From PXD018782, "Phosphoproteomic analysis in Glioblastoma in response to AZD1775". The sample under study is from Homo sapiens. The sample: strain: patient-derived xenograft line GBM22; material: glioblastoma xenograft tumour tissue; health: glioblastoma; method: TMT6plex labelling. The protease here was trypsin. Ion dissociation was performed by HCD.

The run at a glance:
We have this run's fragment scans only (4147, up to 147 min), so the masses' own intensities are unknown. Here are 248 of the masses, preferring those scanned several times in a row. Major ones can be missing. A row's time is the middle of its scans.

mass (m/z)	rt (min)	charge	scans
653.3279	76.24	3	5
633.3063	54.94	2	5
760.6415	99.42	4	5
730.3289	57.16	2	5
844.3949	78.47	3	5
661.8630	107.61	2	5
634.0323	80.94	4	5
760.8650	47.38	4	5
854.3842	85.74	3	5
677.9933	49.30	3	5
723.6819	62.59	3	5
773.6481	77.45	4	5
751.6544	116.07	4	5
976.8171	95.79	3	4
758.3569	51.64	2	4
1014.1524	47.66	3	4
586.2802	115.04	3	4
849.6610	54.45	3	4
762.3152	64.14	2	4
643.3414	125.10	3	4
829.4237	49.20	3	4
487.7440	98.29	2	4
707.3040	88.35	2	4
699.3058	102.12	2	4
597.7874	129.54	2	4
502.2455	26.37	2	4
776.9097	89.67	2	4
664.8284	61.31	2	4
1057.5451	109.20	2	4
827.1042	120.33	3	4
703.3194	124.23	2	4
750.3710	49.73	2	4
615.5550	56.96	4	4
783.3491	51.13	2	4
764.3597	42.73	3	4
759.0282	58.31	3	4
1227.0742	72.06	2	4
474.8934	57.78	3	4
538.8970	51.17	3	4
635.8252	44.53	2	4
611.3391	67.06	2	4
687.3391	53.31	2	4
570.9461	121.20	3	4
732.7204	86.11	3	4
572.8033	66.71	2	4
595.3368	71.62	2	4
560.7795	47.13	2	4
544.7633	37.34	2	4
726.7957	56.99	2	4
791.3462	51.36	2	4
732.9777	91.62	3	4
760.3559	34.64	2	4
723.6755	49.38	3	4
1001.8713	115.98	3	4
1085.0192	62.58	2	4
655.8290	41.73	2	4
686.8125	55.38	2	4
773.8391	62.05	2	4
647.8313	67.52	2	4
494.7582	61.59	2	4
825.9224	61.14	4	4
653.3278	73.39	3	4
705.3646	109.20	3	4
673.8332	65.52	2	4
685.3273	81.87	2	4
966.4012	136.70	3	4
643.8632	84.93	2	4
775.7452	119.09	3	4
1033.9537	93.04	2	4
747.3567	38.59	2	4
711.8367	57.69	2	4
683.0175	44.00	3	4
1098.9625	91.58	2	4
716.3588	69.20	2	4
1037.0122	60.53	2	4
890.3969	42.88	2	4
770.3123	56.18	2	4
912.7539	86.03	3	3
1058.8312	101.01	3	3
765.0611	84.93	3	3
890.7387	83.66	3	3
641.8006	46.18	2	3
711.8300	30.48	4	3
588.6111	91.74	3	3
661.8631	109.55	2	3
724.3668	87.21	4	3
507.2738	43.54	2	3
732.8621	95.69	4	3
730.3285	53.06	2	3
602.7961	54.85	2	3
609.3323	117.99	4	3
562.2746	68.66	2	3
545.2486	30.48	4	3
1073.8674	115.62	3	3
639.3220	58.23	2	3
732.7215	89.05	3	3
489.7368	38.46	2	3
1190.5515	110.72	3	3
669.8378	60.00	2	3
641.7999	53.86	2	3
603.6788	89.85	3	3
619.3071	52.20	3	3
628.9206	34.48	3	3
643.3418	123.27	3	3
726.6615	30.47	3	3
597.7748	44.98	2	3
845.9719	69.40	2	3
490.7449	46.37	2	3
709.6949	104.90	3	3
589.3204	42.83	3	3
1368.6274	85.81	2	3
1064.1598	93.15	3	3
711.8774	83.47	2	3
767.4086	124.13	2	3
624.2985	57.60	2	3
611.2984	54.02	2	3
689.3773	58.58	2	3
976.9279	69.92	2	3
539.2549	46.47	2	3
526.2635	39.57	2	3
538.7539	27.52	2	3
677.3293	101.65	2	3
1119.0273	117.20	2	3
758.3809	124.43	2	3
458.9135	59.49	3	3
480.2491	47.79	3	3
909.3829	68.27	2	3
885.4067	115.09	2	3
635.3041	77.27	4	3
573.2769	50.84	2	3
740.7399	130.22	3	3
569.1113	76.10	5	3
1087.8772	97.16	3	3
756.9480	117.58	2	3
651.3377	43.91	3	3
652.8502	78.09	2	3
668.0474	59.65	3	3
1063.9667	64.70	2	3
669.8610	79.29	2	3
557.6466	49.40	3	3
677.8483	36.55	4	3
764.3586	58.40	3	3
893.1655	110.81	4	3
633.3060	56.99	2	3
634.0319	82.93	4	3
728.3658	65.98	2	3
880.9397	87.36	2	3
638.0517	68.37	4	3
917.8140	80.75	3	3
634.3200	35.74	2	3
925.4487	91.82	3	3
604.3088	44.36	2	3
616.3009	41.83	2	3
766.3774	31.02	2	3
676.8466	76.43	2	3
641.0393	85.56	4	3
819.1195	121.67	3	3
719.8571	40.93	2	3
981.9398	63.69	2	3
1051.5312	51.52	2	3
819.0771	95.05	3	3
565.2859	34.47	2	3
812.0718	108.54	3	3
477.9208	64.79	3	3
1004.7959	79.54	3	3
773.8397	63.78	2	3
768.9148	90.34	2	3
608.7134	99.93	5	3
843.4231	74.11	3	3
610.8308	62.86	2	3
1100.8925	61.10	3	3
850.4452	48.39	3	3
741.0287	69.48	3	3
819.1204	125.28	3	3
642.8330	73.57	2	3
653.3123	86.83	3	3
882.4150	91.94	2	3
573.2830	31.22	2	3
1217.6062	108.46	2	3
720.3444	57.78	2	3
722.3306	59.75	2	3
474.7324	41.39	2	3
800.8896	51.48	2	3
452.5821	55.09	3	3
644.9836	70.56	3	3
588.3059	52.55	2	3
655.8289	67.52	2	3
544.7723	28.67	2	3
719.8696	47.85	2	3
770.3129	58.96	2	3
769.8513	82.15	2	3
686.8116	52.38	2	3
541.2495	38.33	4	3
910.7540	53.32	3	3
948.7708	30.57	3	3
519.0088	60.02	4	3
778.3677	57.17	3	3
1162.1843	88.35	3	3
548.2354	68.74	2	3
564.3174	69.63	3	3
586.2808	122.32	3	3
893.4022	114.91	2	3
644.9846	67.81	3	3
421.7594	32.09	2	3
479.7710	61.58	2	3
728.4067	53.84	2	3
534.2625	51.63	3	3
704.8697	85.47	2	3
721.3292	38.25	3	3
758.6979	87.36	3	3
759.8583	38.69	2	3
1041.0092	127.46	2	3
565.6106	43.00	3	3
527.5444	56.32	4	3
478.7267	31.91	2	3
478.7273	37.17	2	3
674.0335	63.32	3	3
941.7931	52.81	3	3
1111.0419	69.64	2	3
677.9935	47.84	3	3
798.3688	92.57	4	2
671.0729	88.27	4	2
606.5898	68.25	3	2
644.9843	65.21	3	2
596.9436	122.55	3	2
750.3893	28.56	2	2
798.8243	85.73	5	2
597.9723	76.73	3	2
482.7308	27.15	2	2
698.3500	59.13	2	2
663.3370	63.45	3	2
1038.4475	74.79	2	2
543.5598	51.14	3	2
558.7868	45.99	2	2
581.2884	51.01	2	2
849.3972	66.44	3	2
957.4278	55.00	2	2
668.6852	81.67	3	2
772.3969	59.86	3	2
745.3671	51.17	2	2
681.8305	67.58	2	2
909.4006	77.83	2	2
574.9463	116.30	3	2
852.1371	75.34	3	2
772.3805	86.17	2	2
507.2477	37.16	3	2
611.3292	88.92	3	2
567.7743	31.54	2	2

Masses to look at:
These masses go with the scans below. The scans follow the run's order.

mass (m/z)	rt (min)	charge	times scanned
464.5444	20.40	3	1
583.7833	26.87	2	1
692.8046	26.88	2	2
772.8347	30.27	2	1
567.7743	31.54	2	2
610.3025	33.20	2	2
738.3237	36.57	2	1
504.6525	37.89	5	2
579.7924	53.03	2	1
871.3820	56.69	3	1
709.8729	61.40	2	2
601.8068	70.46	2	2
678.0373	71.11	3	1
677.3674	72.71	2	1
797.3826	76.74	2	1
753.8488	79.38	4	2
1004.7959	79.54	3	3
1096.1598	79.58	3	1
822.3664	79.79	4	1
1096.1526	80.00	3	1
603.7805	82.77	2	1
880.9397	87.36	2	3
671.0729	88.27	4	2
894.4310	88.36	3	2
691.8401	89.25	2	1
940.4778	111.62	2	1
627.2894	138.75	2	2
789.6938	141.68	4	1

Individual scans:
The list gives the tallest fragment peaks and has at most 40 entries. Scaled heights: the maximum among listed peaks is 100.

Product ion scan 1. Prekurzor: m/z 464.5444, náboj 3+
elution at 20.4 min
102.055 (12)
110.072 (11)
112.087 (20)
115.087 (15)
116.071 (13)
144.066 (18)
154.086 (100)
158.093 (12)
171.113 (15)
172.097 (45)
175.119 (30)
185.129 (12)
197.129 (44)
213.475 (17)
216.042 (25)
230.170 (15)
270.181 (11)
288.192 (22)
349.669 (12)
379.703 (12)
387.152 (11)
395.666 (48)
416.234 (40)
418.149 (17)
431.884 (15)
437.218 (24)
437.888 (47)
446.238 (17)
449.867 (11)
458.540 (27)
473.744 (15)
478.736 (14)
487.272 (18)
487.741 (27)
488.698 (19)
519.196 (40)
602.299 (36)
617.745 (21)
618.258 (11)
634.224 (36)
Leading candidate: (tmt)-GEADRDTY(ph)R
Confidence: 0.99
Identified fragments: immonium E (102.055), immonium R-NH3 (112.087), y1-NH3 (158.093), y1 (175.119), immonium Y(ph) (216.042), cleaved tag (230.170), b5++ (379.703), y5-NH3++ (387.152), y5++ (395.666), b2 (416.234), y2 (418.149), prec-H3PO4+++ (431.884), b6++ (437.218), prec-H2O+++ (458.540), b7-H2O++ (478.736), b3 (487.272), b7++ (487.741), y7++ (488.698), y3 (519.196), b4 (602.299), y4 (634.224)

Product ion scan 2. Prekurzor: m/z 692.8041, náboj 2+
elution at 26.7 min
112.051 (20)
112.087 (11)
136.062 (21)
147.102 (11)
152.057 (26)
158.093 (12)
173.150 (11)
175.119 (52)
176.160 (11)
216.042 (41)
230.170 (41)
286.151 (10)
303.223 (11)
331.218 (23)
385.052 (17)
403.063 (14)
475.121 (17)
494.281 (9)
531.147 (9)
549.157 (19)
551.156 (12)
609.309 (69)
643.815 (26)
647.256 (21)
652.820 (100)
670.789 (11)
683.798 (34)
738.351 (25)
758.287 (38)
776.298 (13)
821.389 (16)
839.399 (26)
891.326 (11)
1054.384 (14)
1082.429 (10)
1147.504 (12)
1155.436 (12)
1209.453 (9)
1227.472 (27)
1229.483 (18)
Leading candidate: (tmt)-TYDETY(ph)QR
Confidence: 0.99
Identified fragments: immonium R-NH3 (112.087), y1-NH3 (158.093), y1 (175.119), immonium Y(ph) (216.042), cleaved tag (230.170), y2-NH3 (286.151), a1 (303.223), b1 (331.218), b2 (494.281), b3 (609.309), prec-H3PO4++ (643.815), y4 (647.256), prec-H2O++ (683.798), b4 (738.351), y5-H2O (758.287), y5 (776.298), b5-H2O (821.389), b5 (839.399), y6 (891.326), y7 (1054.384), b6 (1082.429)

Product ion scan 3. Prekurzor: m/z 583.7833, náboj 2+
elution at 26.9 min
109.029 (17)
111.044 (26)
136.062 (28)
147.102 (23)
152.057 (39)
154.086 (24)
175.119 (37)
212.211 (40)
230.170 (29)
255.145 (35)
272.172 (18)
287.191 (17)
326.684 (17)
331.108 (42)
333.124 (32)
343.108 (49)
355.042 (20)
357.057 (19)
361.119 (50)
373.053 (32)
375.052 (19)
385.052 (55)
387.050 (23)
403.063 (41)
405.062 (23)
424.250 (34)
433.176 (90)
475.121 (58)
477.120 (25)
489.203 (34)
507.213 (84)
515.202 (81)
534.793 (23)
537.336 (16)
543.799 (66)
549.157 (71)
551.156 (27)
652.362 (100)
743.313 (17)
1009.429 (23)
Leading candidate: (tmt)-GHLDY(ph)PR
Confidence: 0.99
Identified fragments: y1 (175.119), cleaved tag (230.170), y2-NH3 (255.145), y2 (272.172), b1 (287.191), b4++ (326.684), b2 (424.250), y3 (515.202), prec-H3PO4++ (534.793), b3 (537.336), b4 (652.362), y5 (743.313)

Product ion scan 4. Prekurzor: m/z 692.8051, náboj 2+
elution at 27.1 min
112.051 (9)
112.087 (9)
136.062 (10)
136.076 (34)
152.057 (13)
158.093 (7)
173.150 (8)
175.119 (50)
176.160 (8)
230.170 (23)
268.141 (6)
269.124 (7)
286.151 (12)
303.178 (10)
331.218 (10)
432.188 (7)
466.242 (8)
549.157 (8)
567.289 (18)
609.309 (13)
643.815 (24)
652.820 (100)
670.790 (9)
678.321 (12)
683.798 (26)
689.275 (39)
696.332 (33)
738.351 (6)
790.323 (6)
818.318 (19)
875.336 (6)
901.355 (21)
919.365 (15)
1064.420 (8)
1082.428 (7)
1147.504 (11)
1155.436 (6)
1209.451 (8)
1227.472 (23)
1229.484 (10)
Same precursor as scan 2 and at about the same time. A modification may sit on another residue here, which would move the fragments between the two sites. The peaks in common include scan 2's b1, b6 and y1.
Leading candidate: (tmt)-TY(ph)DETYQR
Confidence: 0.99
Identified fragments: immonium R-NH3 (112.087), immonium Y (136.076), y1-NH3 (158.093), y1 (175.119), cleaved tag (230.170), y2-NH3 (286.151), y2 (303.178), b1 (331.218), y3 (466.242), y4 (567.289), prec-H3PO4++ (643.815), y5-H2O (678.321), prec-H2O++ (683.798), b3 (689.275), y5 (696.332), a4 (790.323), b4 (818.318), b5-H2O (901.355), b5 (919.365), b6-H2O (1064.420), b6 (1082.428)

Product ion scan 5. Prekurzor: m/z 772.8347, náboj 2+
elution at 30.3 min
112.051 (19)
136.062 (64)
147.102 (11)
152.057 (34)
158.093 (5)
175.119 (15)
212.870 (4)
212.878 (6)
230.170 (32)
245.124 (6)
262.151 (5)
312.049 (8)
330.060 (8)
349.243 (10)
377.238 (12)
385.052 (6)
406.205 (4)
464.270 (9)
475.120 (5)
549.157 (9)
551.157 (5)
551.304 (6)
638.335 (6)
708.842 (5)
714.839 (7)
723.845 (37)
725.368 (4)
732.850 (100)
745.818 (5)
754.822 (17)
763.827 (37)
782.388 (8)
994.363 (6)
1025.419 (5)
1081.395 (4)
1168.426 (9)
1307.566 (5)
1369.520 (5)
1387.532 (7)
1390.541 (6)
Leading candidate: (tmt)-FSSSSGY(ph)GGGSSR
Confidence: 0.99
Identified fragments: y1-NH3 (158.093), y1 (175.119), cleaved tag (230.170), y2-NH3 (245.124), y2 (262.151), a1 (349.243), b1 (377.238), y4 (406.205), b2 (464.270), int(SSGY(ph)) (475.120), b3 (551.304), b4 (638.335), prec-H3PO4++ (723.845), b5 (725.368), prec-H2O++ (763.827), b6 (782.388), y10 (994.363), b7 (1025.419), y11 (1081.395), y12 (1168.426)

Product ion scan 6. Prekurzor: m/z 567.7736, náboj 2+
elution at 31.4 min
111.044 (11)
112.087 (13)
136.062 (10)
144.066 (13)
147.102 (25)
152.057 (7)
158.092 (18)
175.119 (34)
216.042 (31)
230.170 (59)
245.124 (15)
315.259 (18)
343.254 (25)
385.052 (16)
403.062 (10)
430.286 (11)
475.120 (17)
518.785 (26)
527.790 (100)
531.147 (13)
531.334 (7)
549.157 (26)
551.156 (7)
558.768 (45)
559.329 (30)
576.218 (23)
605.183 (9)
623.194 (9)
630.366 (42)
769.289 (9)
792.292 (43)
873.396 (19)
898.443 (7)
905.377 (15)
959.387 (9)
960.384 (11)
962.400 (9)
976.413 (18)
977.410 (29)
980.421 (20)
Leading candidate: (tmt)-LSEAY(ph)SR
Confidence: 0.99
Identified fragments: immonium R-NH3 (112.087), y1-NH3 (158.092), y1 (175.119), immonium Y(ph) (216.042), cleaved tag (230.170), y2-NH3 (245.124), a1 (315.259), b1 (343.254), b2 (430.286), prec-H3PO4++ (518.785), int(SEAY(ph)) (531.147), a3 (531.334), prec-H2O++ (558.768), b3 (559.329), y4 (576.218), b4 (630.366), y6 (792.292), b5 (873.396)

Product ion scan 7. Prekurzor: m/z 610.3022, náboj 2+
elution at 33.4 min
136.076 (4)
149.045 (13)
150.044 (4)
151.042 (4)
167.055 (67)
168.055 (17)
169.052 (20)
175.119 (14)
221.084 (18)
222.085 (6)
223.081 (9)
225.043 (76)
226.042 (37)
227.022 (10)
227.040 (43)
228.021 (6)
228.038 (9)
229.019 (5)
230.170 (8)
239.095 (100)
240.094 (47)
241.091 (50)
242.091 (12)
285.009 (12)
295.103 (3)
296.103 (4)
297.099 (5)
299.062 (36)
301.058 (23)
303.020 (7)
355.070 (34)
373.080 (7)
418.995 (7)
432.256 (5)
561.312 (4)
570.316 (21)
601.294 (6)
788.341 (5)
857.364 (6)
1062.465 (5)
Leading candidate: (tmt)-SY(ph)VESVAR
Confidence: 0.90
Identified fragments: immonium Y (136.076), y1 (175.119), cleaved tag (230.170), y4 (432.256), prec-H3PO4++ (561.312), prec-H2O++ (601.294), b4 (788.341), b5-H2O (857.364)

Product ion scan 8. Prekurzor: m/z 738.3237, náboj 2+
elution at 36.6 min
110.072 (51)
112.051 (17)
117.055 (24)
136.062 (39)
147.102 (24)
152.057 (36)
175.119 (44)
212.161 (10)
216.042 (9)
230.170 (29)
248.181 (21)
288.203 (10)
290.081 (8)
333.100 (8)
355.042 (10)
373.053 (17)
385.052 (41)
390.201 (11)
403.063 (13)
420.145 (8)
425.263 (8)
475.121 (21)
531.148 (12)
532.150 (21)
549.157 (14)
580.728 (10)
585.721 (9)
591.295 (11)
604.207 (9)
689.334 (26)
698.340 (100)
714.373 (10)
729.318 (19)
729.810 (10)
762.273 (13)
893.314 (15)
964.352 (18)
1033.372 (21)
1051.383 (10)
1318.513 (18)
Leading candidate: (tmt)-C(cam)Y(ph)EMASHLR
Confidence: 0.99
Identified fragments: immonium H (110.072), y1 (175.119), immonium Y(ph) (216.042), cleaved tag (230.170), y2 (288.203), b1 (390.201), y3 (425.263), b7-H2O++ (585.721), prec-H3PO4++ (689.334), y6 (714.373), prec-H2O++ (729.318), prec-NH3++ (729.810), b3 (762.273), b4 (893.314), b5 (964.352), b6-H2O (1033.372), b6 (1051.383)

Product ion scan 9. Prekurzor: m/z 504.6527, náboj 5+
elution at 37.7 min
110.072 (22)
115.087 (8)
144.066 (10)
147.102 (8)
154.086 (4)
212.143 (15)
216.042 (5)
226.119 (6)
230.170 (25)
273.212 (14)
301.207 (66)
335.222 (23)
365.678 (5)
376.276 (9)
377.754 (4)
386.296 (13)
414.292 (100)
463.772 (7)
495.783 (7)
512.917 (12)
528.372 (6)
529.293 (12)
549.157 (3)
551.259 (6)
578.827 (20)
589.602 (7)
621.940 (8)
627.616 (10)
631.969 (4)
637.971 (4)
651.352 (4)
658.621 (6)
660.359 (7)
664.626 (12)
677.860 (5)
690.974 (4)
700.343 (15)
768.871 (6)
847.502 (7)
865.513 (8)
Leading candidate: (tmt)-ALPQNDDHY(ph)VMQEHRK(tmt)
Confidence: 0.99
Identified fragments: immonium H (110.072), immonium Y(ph) (216.042), int(PQ) (226.119), cleaved tag (230.170), a1 (273.212), b1 (301.207), y3++ (335.222), y1 (376.276), a2 (386.296), b2 (414.292), y5++ (463.772), y9+++ (512.917), y6++ (529.293), y10+++ (551.259), y7++ (578.827), y11+++ (589.602), y12+++ (627.616), y8++ (700.343), y9++ (768.871)

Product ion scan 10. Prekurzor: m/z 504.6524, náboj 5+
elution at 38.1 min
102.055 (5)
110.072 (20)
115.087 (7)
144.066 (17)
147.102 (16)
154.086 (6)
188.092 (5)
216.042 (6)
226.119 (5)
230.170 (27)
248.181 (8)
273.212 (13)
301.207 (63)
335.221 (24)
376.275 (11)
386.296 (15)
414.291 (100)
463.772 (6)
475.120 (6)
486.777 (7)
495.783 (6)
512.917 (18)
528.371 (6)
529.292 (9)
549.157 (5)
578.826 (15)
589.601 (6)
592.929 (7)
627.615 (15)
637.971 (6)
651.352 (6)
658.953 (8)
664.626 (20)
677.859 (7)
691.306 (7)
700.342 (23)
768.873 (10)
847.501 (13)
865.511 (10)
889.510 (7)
The same precursor as scan 9 and at about the same time. Shared peaks include scan 9's y5++, y6++, y7++, y8++, y9++, y9+++, y11+++ and y12+++.
Leading candidate: (tmt)-ALPQNDDHY(ph)VMQEHRK(tmt)
Confidence: 0.99
Identified fragments: immonium E (102.055), immonium H (110.072), immonium Y(ph) (216.042), int(PQ) (226.119), cleaved tag (230.170), a1 (273.212), b1 (301.207), y3++ (335.221), y1 (376.275), a2 (386.296), b2 (414.291), y5++ (463.772), y9+++ (512.917), y6++ (529.292), y7++ (578.826), y11+++ (589.601), y12+++ (627.615), y8++ (700.342), y9++ (768.873)

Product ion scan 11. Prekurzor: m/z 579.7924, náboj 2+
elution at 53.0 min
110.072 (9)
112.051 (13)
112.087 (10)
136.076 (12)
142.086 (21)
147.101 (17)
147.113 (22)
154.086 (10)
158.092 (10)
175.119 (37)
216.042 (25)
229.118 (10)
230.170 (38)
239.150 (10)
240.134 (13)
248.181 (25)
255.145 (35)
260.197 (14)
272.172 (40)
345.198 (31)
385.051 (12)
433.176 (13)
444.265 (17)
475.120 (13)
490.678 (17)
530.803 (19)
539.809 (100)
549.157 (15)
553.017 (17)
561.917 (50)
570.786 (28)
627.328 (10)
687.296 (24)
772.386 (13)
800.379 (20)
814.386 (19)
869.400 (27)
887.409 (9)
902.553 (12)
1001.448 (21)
Leading candidate: (tmt)-DVY(ph)LSPR
Confidence: 0.99
Identified fragments: immonium R-NH3 (112.087), immonium Y (136.076), y1-NH3 (158.092), y1 (175.119), immonium Y(ph) (216.042), cleaved tag (230.170), y2-NH3 (255.145), y2 (272.172), b1 (345.198), b2 (444.265), prec-H3PO4++ (530.803), prec-H2O++ (570.786), b3 (687.296), a4 (772.386), b4 (800.379), y6 (814.386), b5-H2O (869.400), b5 (887.409)

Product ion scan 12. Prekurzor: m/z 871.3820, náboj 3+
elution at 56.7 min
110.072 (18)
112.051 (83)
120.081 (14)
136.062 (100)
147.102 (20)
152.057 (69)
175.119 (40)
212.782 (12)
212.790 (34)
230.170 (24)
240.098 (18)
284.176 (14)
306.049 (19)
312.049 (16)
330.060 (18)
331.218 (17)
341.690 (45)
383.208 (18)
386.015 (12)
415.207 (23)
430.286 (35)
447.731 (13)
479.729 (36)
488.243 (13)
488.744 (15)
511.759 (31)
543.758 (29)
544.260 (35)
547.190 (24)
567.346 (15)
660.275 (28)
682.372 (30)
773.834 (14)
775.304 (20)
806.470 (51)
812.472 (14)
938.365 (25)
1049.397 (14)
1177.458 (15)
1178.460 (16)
Leading candidate: (tmt)-TVHDM(ox)EQFGQQQYDIY(ph)ER
Confidence: 0.99
Identified fragments: immonium H (110.072), immonium F (120.081), y1 (175.119), cleaved tag (230.170), b3++ (284.176), b1 (331.218), b4++ (341.690), b5++ (415.207), b2 (430.286), b6++ (479.729), b7++ (543.758), b7++ 13C (544.260), y3 (547.190), b3 (567.346), y4 (660.275), b4 (682.372), y5 (775.304), y6 (938.365), y7-NH3 (1049.397), y8-NH3 (1177.458), y8-NH3 13C (1178.460)

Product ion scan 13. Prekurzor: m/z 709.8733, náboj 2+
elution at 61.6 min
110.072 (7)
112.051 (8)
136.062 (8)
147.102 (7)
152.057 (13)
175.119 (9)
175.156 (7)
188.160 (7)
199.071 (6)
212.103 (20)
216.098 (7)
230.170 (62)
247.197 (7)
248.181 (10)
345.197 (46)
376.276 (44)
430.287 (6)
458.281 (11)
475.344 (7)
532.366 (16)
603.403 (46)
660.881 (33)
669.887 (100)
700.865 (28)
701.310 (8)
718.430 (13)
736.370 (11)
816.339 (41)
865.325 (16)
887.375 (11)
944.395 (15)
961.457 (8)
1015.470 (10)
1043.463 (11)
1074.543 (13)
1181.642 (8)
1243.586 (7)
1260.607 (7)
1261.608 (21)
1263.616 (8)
Leading candidate: (tmt)-DLY(ph)DAGVK(tmt)
Confidence: 0.99
Identified fragments: cleaved tag (230.170), b1 (345.197), y1 (376.276), a2 (430.287), b2 (458.281), y2 (475.344), y3 (532.366), y4 (603.403), prec-H3PO4++ (660.881), prec-H2O++ (700.865), b3 (701.310), y5 (718.430), b4 (816.339), b5 (887.375), b6 (944.395), y6 (961.457), a7 (1015.470), b7 (1043.463), y7 (1074.543)

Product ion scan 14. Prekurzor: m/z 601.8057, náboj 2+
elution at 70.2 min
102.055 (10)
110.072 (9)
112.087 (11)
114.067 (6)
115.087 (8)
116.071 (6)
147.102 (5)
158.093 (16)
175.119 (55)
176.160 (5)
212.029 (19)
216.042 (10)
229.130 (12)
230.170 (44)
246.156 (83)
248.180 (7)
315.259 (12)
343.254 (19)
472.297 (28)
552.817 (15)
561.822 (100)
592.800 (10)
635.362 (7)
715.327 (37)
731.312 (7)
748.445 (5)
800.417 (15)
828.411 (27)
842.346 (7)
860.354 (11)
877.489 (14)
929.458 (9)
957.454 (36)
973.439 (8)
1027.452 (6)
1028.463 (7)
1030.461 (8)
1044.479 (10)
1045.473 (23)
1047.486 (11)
Leading candidate: (tmt)-IEY(ph)IEAR
Confidence: 0.99
Identified fragments: immonium E (102.055), immonium R-NH3 (112.087), y1-NH3 (158.093), y1 (175.119), immonium Y(ph) (216.042), y2-NH3 (229.130), cleaved tag (230.170), y2 (246.156), a1 (315.259), b1 (343.254), b2 (472.297), prec-H3PO4++ (552.817), prec-H2O++ (592.800), b3 (715.327), y5 (731.312), a4 (800.417), b4 (828.411), y6-H2O (842.346), y6 (860.354), a5 (929.458), b5 (957.454)

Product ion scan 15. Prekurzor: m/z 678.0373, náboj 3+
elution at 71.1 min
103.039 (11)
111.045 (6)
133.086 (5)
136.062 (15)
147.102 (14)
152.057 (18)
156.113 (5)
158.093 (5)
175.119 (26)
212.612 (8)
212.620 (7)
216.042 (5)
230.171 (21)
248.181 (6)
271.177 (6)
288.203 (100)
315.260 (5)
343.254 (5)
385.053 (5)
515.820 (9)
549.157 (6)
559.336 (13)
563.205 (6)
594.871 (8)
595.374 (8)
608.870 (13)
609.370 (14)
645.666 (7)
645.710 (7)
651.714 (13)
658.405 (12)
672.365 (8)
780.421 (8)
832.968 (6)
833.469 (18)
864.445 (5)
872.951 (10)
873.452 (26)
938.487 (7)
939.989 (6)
Leading candidate: (tmt)-INK(tmt)SESVVY(ph)ADIR
Confidence: 0.99
Identified fragments: y1-NH3 (158.093), y1 (175.119), immonium Y(ph) (216.042), cleaved tag (230.171), y2-NH3 (271.177), y2 (288.203), a1 (315.260), b1 (343.254), b5++ (515.820), b6++ (559.336), b7++ (608.870), b7++ 13C (609.370), b8++ (658.405), prec-NH3+++ (672.365), b11-NH3++ (864.445), b11++ (872.951)

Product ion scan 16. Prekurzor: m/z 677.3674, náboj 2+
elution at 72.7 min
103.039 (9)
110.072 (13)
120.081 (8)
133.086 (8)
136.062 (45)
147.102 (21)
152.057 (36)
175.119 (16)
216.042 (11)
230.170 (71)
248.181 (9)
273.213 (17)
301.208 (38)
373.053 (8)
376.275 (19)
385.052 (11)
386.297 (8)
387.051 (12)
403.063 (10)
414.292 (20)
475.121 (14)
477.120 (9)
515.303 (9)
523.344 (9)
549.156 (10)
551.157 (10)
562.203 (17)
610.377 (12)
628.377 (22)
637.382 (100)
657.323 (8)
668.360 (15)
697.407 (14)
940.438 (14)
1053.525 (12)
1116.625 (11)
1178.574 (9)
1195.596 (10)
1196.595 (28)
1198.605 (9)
Leading candidate: (tmt)-AIY(ph)SSFK(tmt)
Confidence: 0.99
Identified fragments: immonium F (120.081), immonium Y(ph) (216.042), cleaved tag (230.170), a1 (273.213), b1 (301.208), y1 (376.275), a2 (386.297), b2 (414.292), y2 (523.344), y3 (610.377), prec-H3PO4++ (628.377), b3 (657.323), prec-H2O++ (668.360), y4 (697.407), y5 (940.438), y6 (1053.525)

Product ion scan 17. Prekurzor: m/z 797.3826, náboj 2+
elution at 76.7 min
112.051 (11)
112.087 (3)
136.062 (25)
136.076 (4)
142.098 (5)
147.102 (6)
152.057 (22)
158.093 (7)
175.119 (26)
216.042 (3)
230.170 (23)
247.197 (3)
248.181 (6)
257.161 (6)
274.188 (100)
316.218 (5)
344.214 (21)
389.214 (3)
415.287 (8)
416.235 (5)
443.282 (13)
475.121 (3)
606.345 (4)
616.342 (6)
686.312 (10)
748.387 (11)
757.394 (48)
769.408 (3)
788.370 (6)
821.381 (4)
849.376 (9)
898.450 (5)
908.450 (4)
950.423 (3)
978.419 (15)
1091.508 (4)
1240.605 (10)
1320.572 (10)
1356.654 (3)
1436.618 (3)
Leading candidate: (tmt)-NVY(ph)YELNDVR
Confidence: 0.95
Identified fragments: immonium R-NH3 (112.087), immonium Y (136.076), y1-NH3 (158.093), y1 (175.119), immonium Y(ph) (216.042), cleaved tag (230.170), y2-NH3 (257.161), y2 (274.188), a1 (316.218), b1 (344.214), y3 (389.214), a2 (415.287), b2 (443.282), y5 (616.342), b3 (686.312), prec-H3PO4++ (748.387), prec-H2O++ (788.370), a4 (821.381), b4 (849.376), y7 (908.450), a5 (950.423), b5 (978.419), b6 (1091.508), b8 (1320.572)

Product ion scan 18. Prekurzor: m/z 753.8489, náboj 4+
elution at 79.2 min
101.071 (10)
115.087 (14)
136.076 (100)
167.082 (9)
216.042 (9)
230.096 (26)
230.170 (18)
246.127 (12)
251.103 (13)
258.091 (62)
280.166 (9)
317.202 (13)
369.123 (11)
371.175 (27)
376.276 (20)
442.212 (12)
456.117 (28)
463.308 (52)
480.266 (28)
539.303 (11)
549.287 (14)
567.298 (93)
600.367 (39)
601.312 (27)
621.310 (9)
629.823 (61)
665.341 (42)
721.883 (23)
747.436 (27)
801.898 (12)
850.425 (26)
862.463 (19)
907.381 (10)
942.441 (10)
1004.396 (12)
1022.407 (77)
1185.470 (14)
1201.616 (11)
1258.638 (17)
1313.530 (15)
Leading candidate: (tmt)-SYSPY(ph)DYQPC(cam)LAGPNQDFHSK(tmt)
Confidence: 0.98
Identified fragments: immonium Q (101.071), immonium Y (136.076), immonium Y(ph) (216.042), int(PC(cam)-CO) (230.096), cleaved tag (230.170), int(YS) (251.103), int(PC(cam)) (258.091), b1 (317.202), int(PC(cam)L) (371.175), y1 (376.276), int(PC(cam)LA) (442.212), int(PY(ph)D) (456.117), y2 (463.308), b2 (480.266), a3 (539.303), b3-H2O (549.287), b3 (567.298), y3 (600.367), y8++ (601.312), y9-NH3++ (621.310), y9++ (629.823), y10++ (665.341), y11++ (721.883), y4 (747.436), y12++ (801.898), y13++ (850.425), y5 (862.463), b5 (907.381), b6-H2O (1004.396), b6 (1022.407), b7 (1185.470), y8 (1201.616), y9 (1258.638), b8 (1313.530)

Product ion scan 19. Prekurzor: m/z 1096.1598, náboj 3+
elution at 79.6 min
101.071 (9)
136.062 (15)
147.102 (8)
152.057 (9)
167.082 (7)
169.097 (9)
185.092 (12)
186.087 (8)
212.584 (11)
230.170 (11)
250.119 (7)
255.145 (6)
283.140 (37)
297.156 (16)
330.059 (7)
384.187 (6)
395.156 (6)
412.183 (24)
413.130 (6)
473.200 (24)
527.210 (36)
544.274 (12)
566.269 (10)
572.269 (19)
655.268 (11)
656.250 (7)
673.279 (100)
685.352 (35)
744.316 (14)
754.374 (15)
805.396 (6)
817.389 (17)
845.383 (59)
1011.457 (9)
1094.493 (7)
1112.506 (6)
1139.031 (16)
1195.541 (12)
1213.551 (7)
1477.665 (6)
Leading candidate: (tmt)-Y(ph)VLC(cam)PSTT(ph)PSPAQPADRGSPAAPGQEDGA
Confidence: 0.25
Other possibilities: (tmt)-Y(ph)VLC(cam)PSTTPSPAQPADRGS(ph)PAAPGQEDGA (prob. 0.25); (tmt)-Y(ph)VLC(cam)PS(ph)TTPSPAQPADRGSPAAPGQEDGA (prob. 0.20); (tmt)-Y(ph)VLC(cam)PSTTPS(ph)PAQPADRGSPAAPGQEDGA (prob. 0.10)
Too few site-determining ions to place the modification firmly.
Identified fragments (best match): immonium Q (101.071), int(PS-H2O) (167.082), int(PA) (169.097), int(PS) (185.092), int(GQ) (186.087), cleaved tag (230.170), int(PGQ) (283.140), int(PAQ) (297.156), int(SPAQ) (384.187), int(QPAD) (412.183), b1 (473.200), int(PGQED) (527.210), a2 (544.274), b2 (572.269), y7-H2O (655.268), y7-NH3 (656.250), y7 (673.279), b3 (685.352), y8 (744.316), a4 (817.389), b4 (845.383), b6-H2O (1011.457), b7-H2O (1112.506), b19-H3PO4++ (1139.031), y13-NH3 (1195.541), b8-H3PO4 (1213.551), y16-H2O (1477.665)

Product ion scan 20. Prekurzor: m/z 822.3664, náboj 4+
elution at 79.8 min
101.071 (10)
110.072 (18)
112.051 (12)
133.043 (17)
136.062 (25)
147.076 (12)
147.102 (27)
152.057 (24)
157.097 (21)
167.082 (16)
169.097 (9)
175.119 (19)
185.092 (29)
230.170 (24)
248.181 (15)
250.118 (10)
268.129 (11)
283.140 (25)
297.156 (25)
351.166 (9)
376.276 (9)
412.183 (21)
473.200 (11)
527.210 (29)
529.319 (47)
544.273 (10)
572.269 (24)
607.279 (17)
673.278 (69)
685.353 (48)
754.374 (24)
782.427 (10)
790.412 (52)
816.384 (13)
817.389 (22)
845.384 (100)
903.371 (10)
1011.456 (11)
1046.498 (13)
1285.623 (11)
Leading candidate: (tmt)-Y(ph)VLC(cam)PS(ph)TTPSPAQPADRGSPAAPGQEDGA
Confidence: 0.35
Other possibilities: (tmt)-Y(ph)VLC(cam)PSTT(ph)PSPAQPADRGSPAAPGQEDGA (prob. 0.30); (tmt)-Y(ph)VLC(cam)PST(ph)TPSPAQPADRGSPAAPGQEDGA (prob. 0.15)
Too few site-determining ions to place the modification firmly.
Identified fragments (best match): immonium Q (101.071), immonium C(cam) (133.043), y2 (147.076), cleaved tag (230.170), int(PGQ) (283.140), int(PAQ) (297.156), int(QPAD) (412.183), b1 (473.200), int(PGQED) (527.210), a2 (544.273), b2 (572.269), y7 (673.278), b3 (685.353), a4 (817.389), b4 (845.384), b6-H3PO4 (1011.456)

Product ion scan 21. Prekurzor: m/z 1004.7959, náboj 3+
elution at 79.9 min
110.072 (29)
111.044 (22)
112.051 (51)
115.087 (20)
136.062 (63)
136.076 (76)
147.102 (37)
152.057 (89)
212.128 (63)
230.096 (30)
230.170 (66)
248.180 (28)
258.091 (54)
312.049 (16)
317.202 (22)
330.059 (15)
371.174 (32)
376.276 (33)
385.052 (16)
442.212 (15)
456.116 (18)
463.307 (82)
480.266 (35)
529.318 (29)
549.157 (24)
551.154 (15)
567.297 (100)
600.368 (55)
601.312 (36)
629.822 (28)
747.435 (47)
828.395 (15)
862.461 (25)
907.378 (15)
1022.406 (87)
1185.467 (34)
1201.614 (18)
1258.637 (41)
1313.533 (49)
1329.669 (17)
The same neutral mass as scan 18, in a different charge state. Shared peaks include that scan's y2, y3, y4, y5, y8, y8++, y9 and y9++.
Leading candidate: (tmt)-SYSPY(ph)DYQPC(cam)LAGPNQDFHSK(tmt)
Confidence: 0.99
Identified fragments: immonium H (110.072), immonium Y (136.076), int(PC(cam)-CO) (230.096), cleaved tag (230.170), int(PC(cam)) (258.091), b1 (317.202), int(PC(cam)L) (371.174), y1 (376.276), int(PC(cam)LA) (442.212), int(PY(ph)D) (456.116), y2 (463.307), b2 (480.266), b3 (567.297), y3 (600.368), y8++ (601.312), y9++ (629.822), y4 (747.435), y5 (862.461), b5 (907.378), b6 (1022.406), b7 (1185.467), y8 (1201.614), y9 (1258.637), b8 (1313.533), y10 (1329.669)

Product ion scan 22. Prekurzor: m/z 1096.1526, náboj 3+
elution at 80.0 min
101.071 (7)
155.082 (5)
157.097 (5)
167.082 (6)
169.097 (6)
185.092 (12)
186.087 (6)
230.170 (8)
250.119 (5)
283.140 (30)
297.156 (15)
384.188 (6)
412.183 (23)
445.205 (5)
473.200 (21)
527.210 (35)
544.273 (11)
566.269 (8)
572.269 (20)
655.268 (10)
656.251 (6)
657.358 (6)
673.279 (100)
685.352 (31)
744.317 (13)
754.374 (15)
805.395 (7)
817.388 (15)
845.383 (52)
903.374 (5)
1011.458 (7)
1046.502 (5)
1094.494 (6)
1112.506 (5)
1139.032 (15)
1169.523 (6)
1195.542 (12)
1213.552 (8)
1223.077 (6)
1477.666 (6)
Leading candidate: (tmt)-Y(ph)VLC(cam)PSTT(ph)PSPAQPADRGSPAAPGQEDGA
Confidence: 0.25
Other possibilities: (tmt)-Y(ph)VLC(cam)PS(ph)TTPSPAQPADRGSPAAPGQEDGA (prob. 0.20); (tmt)-Y(ph)VLC(cam)PSTTPSPAQPADRGS(ph)PAAPGQEDGA (prob. 0.20); (tmt)-Y(ph)VLC(cam)PSTTPS(ph)PAQPADRGSPAAPGQEDGA (prob. 0.10)
Too few site-determining ions to place the modification firmly.
Identified fragments (best match): immonium Q (101.071), int(PG) (155.082), int(PS-CO) (157.097), int(PS-H2O) (167.082), int(PA) (169.097), int(PS) (185.092), int(GQ) (186.087), cleaved tag (230.170), int(PGQ) (283.140), int(PAQ) (297.156), int(SPAQ) (384.188), int(QPAD) (412.183), a1 (445.205), b1 (473.200), int(PGQED) (527.210), a2 (544.273), b2 (572.269), y7-H2O (655.268), y7-NH3 (656.251), a3 (657.358), y7 (673.279), b3 (685.352), y8 (744.317), a4 (817.388), b4 (845.383), b6-H2O (1011.458), b7-H2O (1112.506), b19-H3PO4++ (1139.032), y13-NH3 (1195.542), b8-H3PO4 (1213.552), b21-H3PO4++ (1223.077), y16-H2O (1477.666)

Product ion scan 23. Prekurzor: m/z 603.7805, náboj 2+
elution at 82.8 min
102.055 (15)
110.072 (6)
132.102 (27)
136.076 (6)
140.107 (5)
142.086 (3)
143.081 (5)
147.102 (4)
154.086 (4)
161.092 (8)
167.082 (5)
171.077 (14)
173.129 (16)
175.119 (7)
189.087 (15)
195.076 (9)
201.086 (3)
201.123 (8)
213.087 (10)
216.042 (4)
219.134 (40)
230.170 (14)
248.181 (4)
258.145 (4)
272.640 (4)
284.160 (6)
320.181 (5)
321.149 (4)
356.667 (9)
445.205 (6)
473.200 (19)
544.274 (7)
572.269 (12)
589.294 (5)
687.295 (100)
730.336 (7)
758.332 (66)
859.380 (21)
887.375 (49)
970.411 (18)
Leading candidate: (tmt)-Y(ph)VDAETSL
Confidence: 0.99
Identified fragments: immonium E (102.055), y1 (132.102), immonium Y (136.076), int(TS-CO) (161.092), int(TS-H2O) (171.077), int(TS) (189.087), int(AE) (201.086), y2-H2O (201.123), immonium Y(ph) (216.042), y2 (219.134), cleaved tag (230.170), y3 (320.181), a1 (445.205), b1 (473.200), a2 (544.274), b2 (572.269), b3 (687.295), a4 (730.336), b4 (758.332), a5 (859.380), b5 (887.375), b6-H2O (970.411)

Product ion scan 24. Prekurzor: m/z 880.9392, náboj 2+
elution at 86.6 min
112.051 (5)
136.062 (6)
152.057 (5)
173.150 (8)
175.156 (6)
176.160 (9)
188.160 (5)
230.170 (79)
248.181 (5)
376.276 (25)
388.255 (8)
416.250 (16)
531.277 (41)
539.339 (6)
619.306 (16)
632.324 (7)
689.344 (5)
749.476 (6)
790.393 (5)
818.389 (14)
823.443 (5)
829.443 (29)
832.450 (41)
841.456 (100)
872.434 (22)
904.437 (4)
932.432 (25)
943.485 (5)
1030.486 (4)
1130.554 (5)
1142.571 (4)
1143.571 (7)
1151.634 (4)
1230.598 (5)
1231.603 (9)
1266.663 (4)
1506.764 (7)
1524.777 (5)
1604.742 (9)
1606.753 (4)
Leading candidate: (tmt)-WDTGENPIY(ph)K(tmt)
Confidence: 0.99
Identified fragments: cleaved tag (230.170), y1 (376.276), a1 (388.255), b1 (416.250), b2 (531.277), y2 (619.306), b3 (632.324), b4 (689.344), a5 (790.393), b5 (818.389), y4 (829.443), a6 (904.437), b6 (932.432), y5 (943.485), b8 (1142.571), y8 (1230.598)

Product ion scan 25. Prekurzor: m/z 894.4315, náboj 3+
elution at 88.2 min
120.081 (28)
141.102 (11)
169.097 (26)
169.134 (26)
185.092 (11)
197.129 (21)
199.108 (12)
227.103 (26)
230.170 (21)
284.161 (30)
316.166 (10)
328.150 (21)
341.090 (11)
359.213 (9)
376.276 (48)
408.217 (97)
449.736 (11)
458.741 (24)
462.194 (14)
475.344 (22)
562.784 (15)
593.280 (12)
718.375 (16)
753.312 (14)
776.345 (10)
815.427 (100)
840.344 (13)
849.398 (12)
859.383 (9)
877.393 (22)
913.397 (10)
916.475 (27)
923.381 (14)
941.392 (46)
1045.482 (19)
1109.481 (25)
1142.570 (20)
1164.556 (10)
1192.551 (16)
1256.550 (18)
Leading candidate: (tmt)-ESM(ox)C(cam)STPAFPVSPETPY(ph)VK(tmt)
Confidence: 0.99
Identified fragments: immonium F (120.081), int(PA-CO) (141.102), int(PA) (169.097), int(PV-CO) (169.134), int(SP) (185.092), int(PV) (197.129), int(TP) (199.108), int(PE) (227.103), cleaved tag (230.170), int(PVS) (284.161), int(PAF) (316.166), int(PET) (328.150), int(PY(ph)) (341.090), b1 (359.213), y1 (376.276), y4++ (408.217), y5-H2O++ (449.736), y5++ (458.741), y2 (475.344), y7-H2O++ (562.784), b3 (593.280), y3 (718.375), b4 (753.312), b5-CH4SO (776.345), y4 (815.427), b5 (840.344), b6-CH4SO (877.393), a6 (913.397), y5 (916.475), b6-H2O (923.381), b6 (941.392), b8-CH4SO (1045.482), b8 (1109.481), y7 (1142.570), b9-CH4SO (1192.551), b9 (1256.550)

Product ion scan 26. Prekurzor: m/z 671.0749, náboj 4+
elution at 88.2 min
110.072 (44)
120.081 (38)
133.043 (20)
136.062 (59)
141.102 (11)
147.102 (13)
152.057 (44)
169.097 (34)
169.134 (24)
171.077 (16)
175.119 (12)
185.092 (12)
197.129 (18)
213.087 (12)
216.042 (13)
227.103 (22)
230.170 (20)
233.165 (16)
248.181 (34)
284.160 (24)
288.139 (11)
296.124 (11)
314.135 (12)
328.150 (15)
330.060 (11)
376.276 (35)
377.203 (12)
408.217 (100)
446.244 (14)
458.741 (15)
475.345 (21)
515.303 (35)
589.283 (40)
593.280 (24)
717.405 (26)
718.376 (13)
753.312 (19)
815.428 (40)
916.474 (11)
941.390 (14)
The same neutral mass as scan 25, in a different charge state and at about the same time. Shared peaks include scan 25's b6, y1, y2, y3, y4, y4++, y5 and y5++.
Leading candidate: (tmt)-ESM(ox)C(cam)STPAFPVSPETPY(ph)VK(tmt)
Confidence: 0.99
Identified fragments: immonium F (120.081), immonium C(cam) (133.043), immonium Y(ph) (216.042), cleaved tag (230.170), int(PVS) (284.160), int(SPE-H2O) (296.124), int(SPE) (314.135), int(PET) (328.150), y1 (376.276), y4++ (408.217), b2 (446.244), y5++ (458.741), y2 (475.345), b3 (593.280), y3 (718.376), b4 (753.312), y4 (815.428), y5 (916.474), b6 (941.390)

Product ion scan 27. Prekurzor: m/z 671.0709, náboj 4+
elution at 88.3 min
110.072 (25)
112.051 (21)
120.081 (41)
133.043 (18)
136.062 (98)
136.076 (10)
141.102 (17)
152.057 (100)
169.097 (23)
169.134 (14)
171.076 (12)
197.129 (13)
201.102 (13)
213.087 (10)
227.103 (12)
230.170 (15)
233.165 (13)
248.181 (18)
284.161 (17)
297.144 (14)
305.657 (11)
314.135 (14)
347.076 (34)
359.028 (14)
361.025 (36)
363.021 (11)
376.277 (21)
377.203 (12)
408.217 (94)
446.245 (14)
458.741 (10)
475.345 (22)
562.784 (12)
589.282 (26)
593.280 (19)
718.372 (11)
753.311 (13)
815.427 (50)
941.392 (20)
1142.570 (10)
The same precursor as scan 26 and at about the same time. Recurring here: scan 26's b4, b6, y1, y2, y3, y4, y4++ and y5++.
Leading candidate: (tmt)-ESM(ox)C(cam)STPAFPVSPETPY(ph)VK(tmt)
Confidence: 0.99
Identified fragments: immonium F (120.081), immonium C(cam) (133.043), immonium Y (136.076), cleaved tag (230.170), int(PVS) (284.161), int(SPE) (314.135), y1 (376.277), y4++ (408.217), b2 (446.245), y5++ (458.741), y2 (475.345), y7-H2O++ (562.784), b3 (593.280), y3 (718.372), b4 (753.311), y4 (815.427), b6 (941.392), y7 (1142.570)

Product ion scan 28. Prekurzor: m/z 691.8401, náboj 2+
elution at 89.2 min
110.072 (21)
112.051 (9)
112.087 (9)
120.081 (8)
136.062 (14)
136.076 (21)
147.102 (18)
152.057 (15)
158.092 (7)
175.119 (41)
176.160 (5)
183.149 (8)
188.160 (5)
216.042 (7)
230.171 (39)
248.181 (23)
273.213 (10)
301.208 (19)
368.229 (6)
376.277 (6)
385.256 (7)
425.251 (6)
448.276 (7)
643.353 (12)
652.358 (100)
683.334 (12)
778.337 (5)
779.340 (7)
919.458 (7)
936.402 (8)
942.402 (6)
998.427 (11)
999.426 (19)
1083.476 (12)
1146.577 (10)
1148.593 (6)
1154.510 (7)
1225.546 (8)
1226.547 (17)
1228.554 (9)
Leading candidate: (tmt)-AFSY(ph)YGPLR
Confidence: 0.95
Identified fragments: immonium R-NH3 (112.087), immonium F (120.081), immonium Y (136.076), y1-NH3 (158.092), y1 (175.119), immonium Y(ph) (216.042), cleaved tag (230.171), a1 (273.213), b1 (301.208), y3-NH3 (368.229), y3 (385.256), y4-NH3 (425.251), b2 (448.276), b4 (778.337), b6 (998.427)

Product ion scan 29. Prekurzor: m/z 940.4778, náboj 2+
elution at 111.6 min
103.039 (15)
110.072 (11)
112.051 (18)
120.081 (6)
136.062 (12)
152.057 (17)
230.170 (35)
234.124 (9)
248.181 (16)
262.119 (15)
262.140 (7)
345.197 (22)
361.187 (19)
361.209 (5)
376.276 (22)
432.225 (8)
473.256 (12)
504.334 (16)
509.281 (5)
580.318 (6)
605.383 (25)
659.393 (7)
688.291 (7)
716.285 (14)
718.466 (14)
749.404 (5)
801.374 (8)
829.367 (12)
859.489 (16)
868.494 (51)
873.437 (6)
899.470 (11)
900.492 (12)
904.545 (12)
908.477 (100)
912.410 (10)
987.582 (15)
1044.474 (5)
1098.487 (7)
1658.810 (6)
Leading candidate: (tmt)-DQY(ph)LM(ox)WLTQK(tmt)
Confidence: 0.99
Identified fragments: cleaved tag (230.170), b1 (345.197), y1 (376.276), b2 (473.256), y2 (504.334), y3 (605.383), a3 (688.291), b3 (716.285), y4 (718.466), a4 (801.374), b4 (829.367), y5 (904.545), prec-CH4SO++ (908.477), b5-CH4SO (912.410), y6-CH4SO (987.582), b6-CH4SO (1098.487)

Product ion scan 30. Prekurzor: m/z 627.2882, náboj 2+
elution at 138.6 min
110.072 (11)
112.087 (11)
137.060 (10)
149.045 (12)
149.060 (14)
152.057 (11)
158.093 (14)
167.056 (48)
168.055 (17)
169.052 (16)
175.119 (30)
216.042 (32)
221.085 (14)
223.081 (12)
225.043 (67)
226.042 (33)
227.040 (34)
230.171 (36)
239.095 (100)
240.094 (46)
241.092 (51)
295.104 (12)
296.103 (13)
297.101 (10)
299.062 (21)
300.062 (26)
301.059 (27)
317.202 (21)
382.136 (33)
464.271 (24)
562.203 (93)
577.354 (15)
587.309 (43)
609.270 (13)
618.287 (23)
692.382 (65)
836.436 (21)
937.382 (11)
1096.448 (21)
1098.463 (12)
Leading candidate: (tmt)-SFLDSGY(ph)R
Confidence: 0.90
Identified fragments: immonium R-NH3 (112.087), y1-NH3 (158.093), y1 (175.119), immonium Y(ph) (216.042), cleaved tag (230.171), b1 (317.202), b2 (464.271), y4 (562.203), b3 (577.354), prec-H2O++ (618.287), b4 (692.382), b6 (836.436), y7 (937.382)

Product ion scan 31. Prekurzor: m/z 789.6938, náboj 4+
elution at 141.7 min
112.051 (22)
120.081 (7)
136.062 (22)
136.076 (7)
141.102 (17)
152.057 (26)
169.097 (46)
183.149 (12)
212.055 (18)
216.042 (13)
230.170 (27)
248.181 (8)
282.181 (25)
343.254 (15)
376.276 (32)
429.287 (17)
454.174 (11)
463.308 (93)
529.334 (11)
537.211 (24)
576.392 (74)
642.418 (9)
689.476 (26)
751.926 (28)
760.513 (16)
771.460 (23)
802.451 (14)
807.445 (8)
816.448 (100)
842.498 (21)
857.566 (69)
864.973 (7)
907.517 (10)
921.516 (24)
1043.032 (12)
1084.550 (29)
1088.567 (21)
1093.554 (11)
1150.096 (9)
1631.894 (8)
Leading candidate: (tmt)-LWLEAMDGK(tmt)EPIY(ph)TLPAIISK(tmt)
Confidence: 0.99
Identified fragments: immonium Y (136.076), int(PA-CO) (141.102), int(PA) (169.097), immonium Y(ph) (216.042), cleaved tag (230.170), int(LPA) (282.181), b1 (343.254), y1 (376.276), y6++ (429.287), int(PIY(ph)) (454.174), y2 (463.308), b2 (529.334), y3 (576.392), b3 (642.418), y4 (689.476), b9++ (751.926), y5 (760.513), b4 (771.460), b10-H2O++ (807.445), b10++ (816.448), b5 (842.498), y6 (857.566), b11++ (864.973), b12++ (921.516), b13++ (1043.032), b14-H2O++ (1084.550), b7 (1088.567), b14++ (1093.554), b15++ (1150.096), b10 (1631.894)

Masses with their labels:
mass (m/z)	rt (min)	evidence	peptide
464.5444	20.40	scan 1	(tmt)-GEADRDTY(ph)R
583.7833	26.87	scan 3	(tmt)-GHLDY(ph)PR
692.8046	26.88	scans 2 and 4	(tmt)-TY(ph)DETYQR
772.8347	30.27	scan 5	(tmt)-FSSSSGY(ph)GGGSSR
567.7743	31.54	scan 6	(tmt)-LSEAY(ph)SR
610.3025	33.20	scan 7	(tmt)-SY(ph)VESVAR
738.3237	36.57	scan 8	(tmt)-C(cam)Y(ph)EMASHLR
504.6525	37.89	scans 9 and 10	(tmt)-ALPQNDDHY(ph)VMQEHRK(tmt)
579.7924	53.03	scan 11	(tmt)-DVY(ph)LSPR
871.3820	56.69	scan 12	(tmt)-TVHDM(ox)EQFGQQQYDIY(ph)ER
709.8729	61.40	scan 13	(tmt)-DLY(ph)DAGVK(tmt)
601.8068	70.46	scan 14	(tmt)-IEY(ph)IEAR
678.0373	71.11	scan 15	(tmt)-INK(tmt)SESVVY(ph)ADIR
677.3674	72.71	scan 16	(tmt)-AIY(ph)SSFK(tmt)
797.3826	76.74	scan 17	(tmt)-NVY(ph)YELNDVR
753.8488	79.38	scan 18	(tmt)-SYSPY(ph)DYQPC(cam)LAGPNQDFHSK(tmt)
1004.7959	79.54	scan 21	(tmt)-SYSPY(ph)DYQPC(cam)LAGPNQDFHSK(tmt)
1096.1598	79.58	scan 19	(tmt)-Y(ph)VLC(cam)PSTT(ph)PSPAQPADRGSPAAPGQEDGA (only a guess)
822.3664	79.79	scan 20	(tmt)-Y(ph)VLC(cam)PS(ph)TTPSPAQPADRGSPAAPGQEDGA (only a guess)
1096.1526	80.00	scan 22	(tmt)-Y(ph)VLC(cam)PSTT(ph)PSPAQPADRGSPAAPGQEDGA (only a guess)
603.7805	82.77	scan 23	(tmt)-Y(ph)VDAETSL
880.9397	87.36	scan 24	(tmt)-WDTGENPIY(ph)K(tmt)
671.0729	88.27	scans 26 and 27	(tmt)-ESM(ox)C(cam)STPAFPVSPETPY(ph)VK(tmt)
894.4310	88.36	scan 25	(tmt)-ESM(ox)C(cam)STPAFPVSPETPY(ph)VK(tmt)
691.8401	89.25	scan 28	(tmt)-AFSY(ph)YGPLR
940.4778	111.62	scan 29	(tmt)-DQY(ph)LM(ox)WLTQK(tmt)
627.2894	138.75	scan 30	(tmt)-SFLDSGY(ph)R
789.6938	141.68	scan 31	(tmt)-LWLEAMDGK(tmt)EPIY(ph)TLPAIISK(tmt)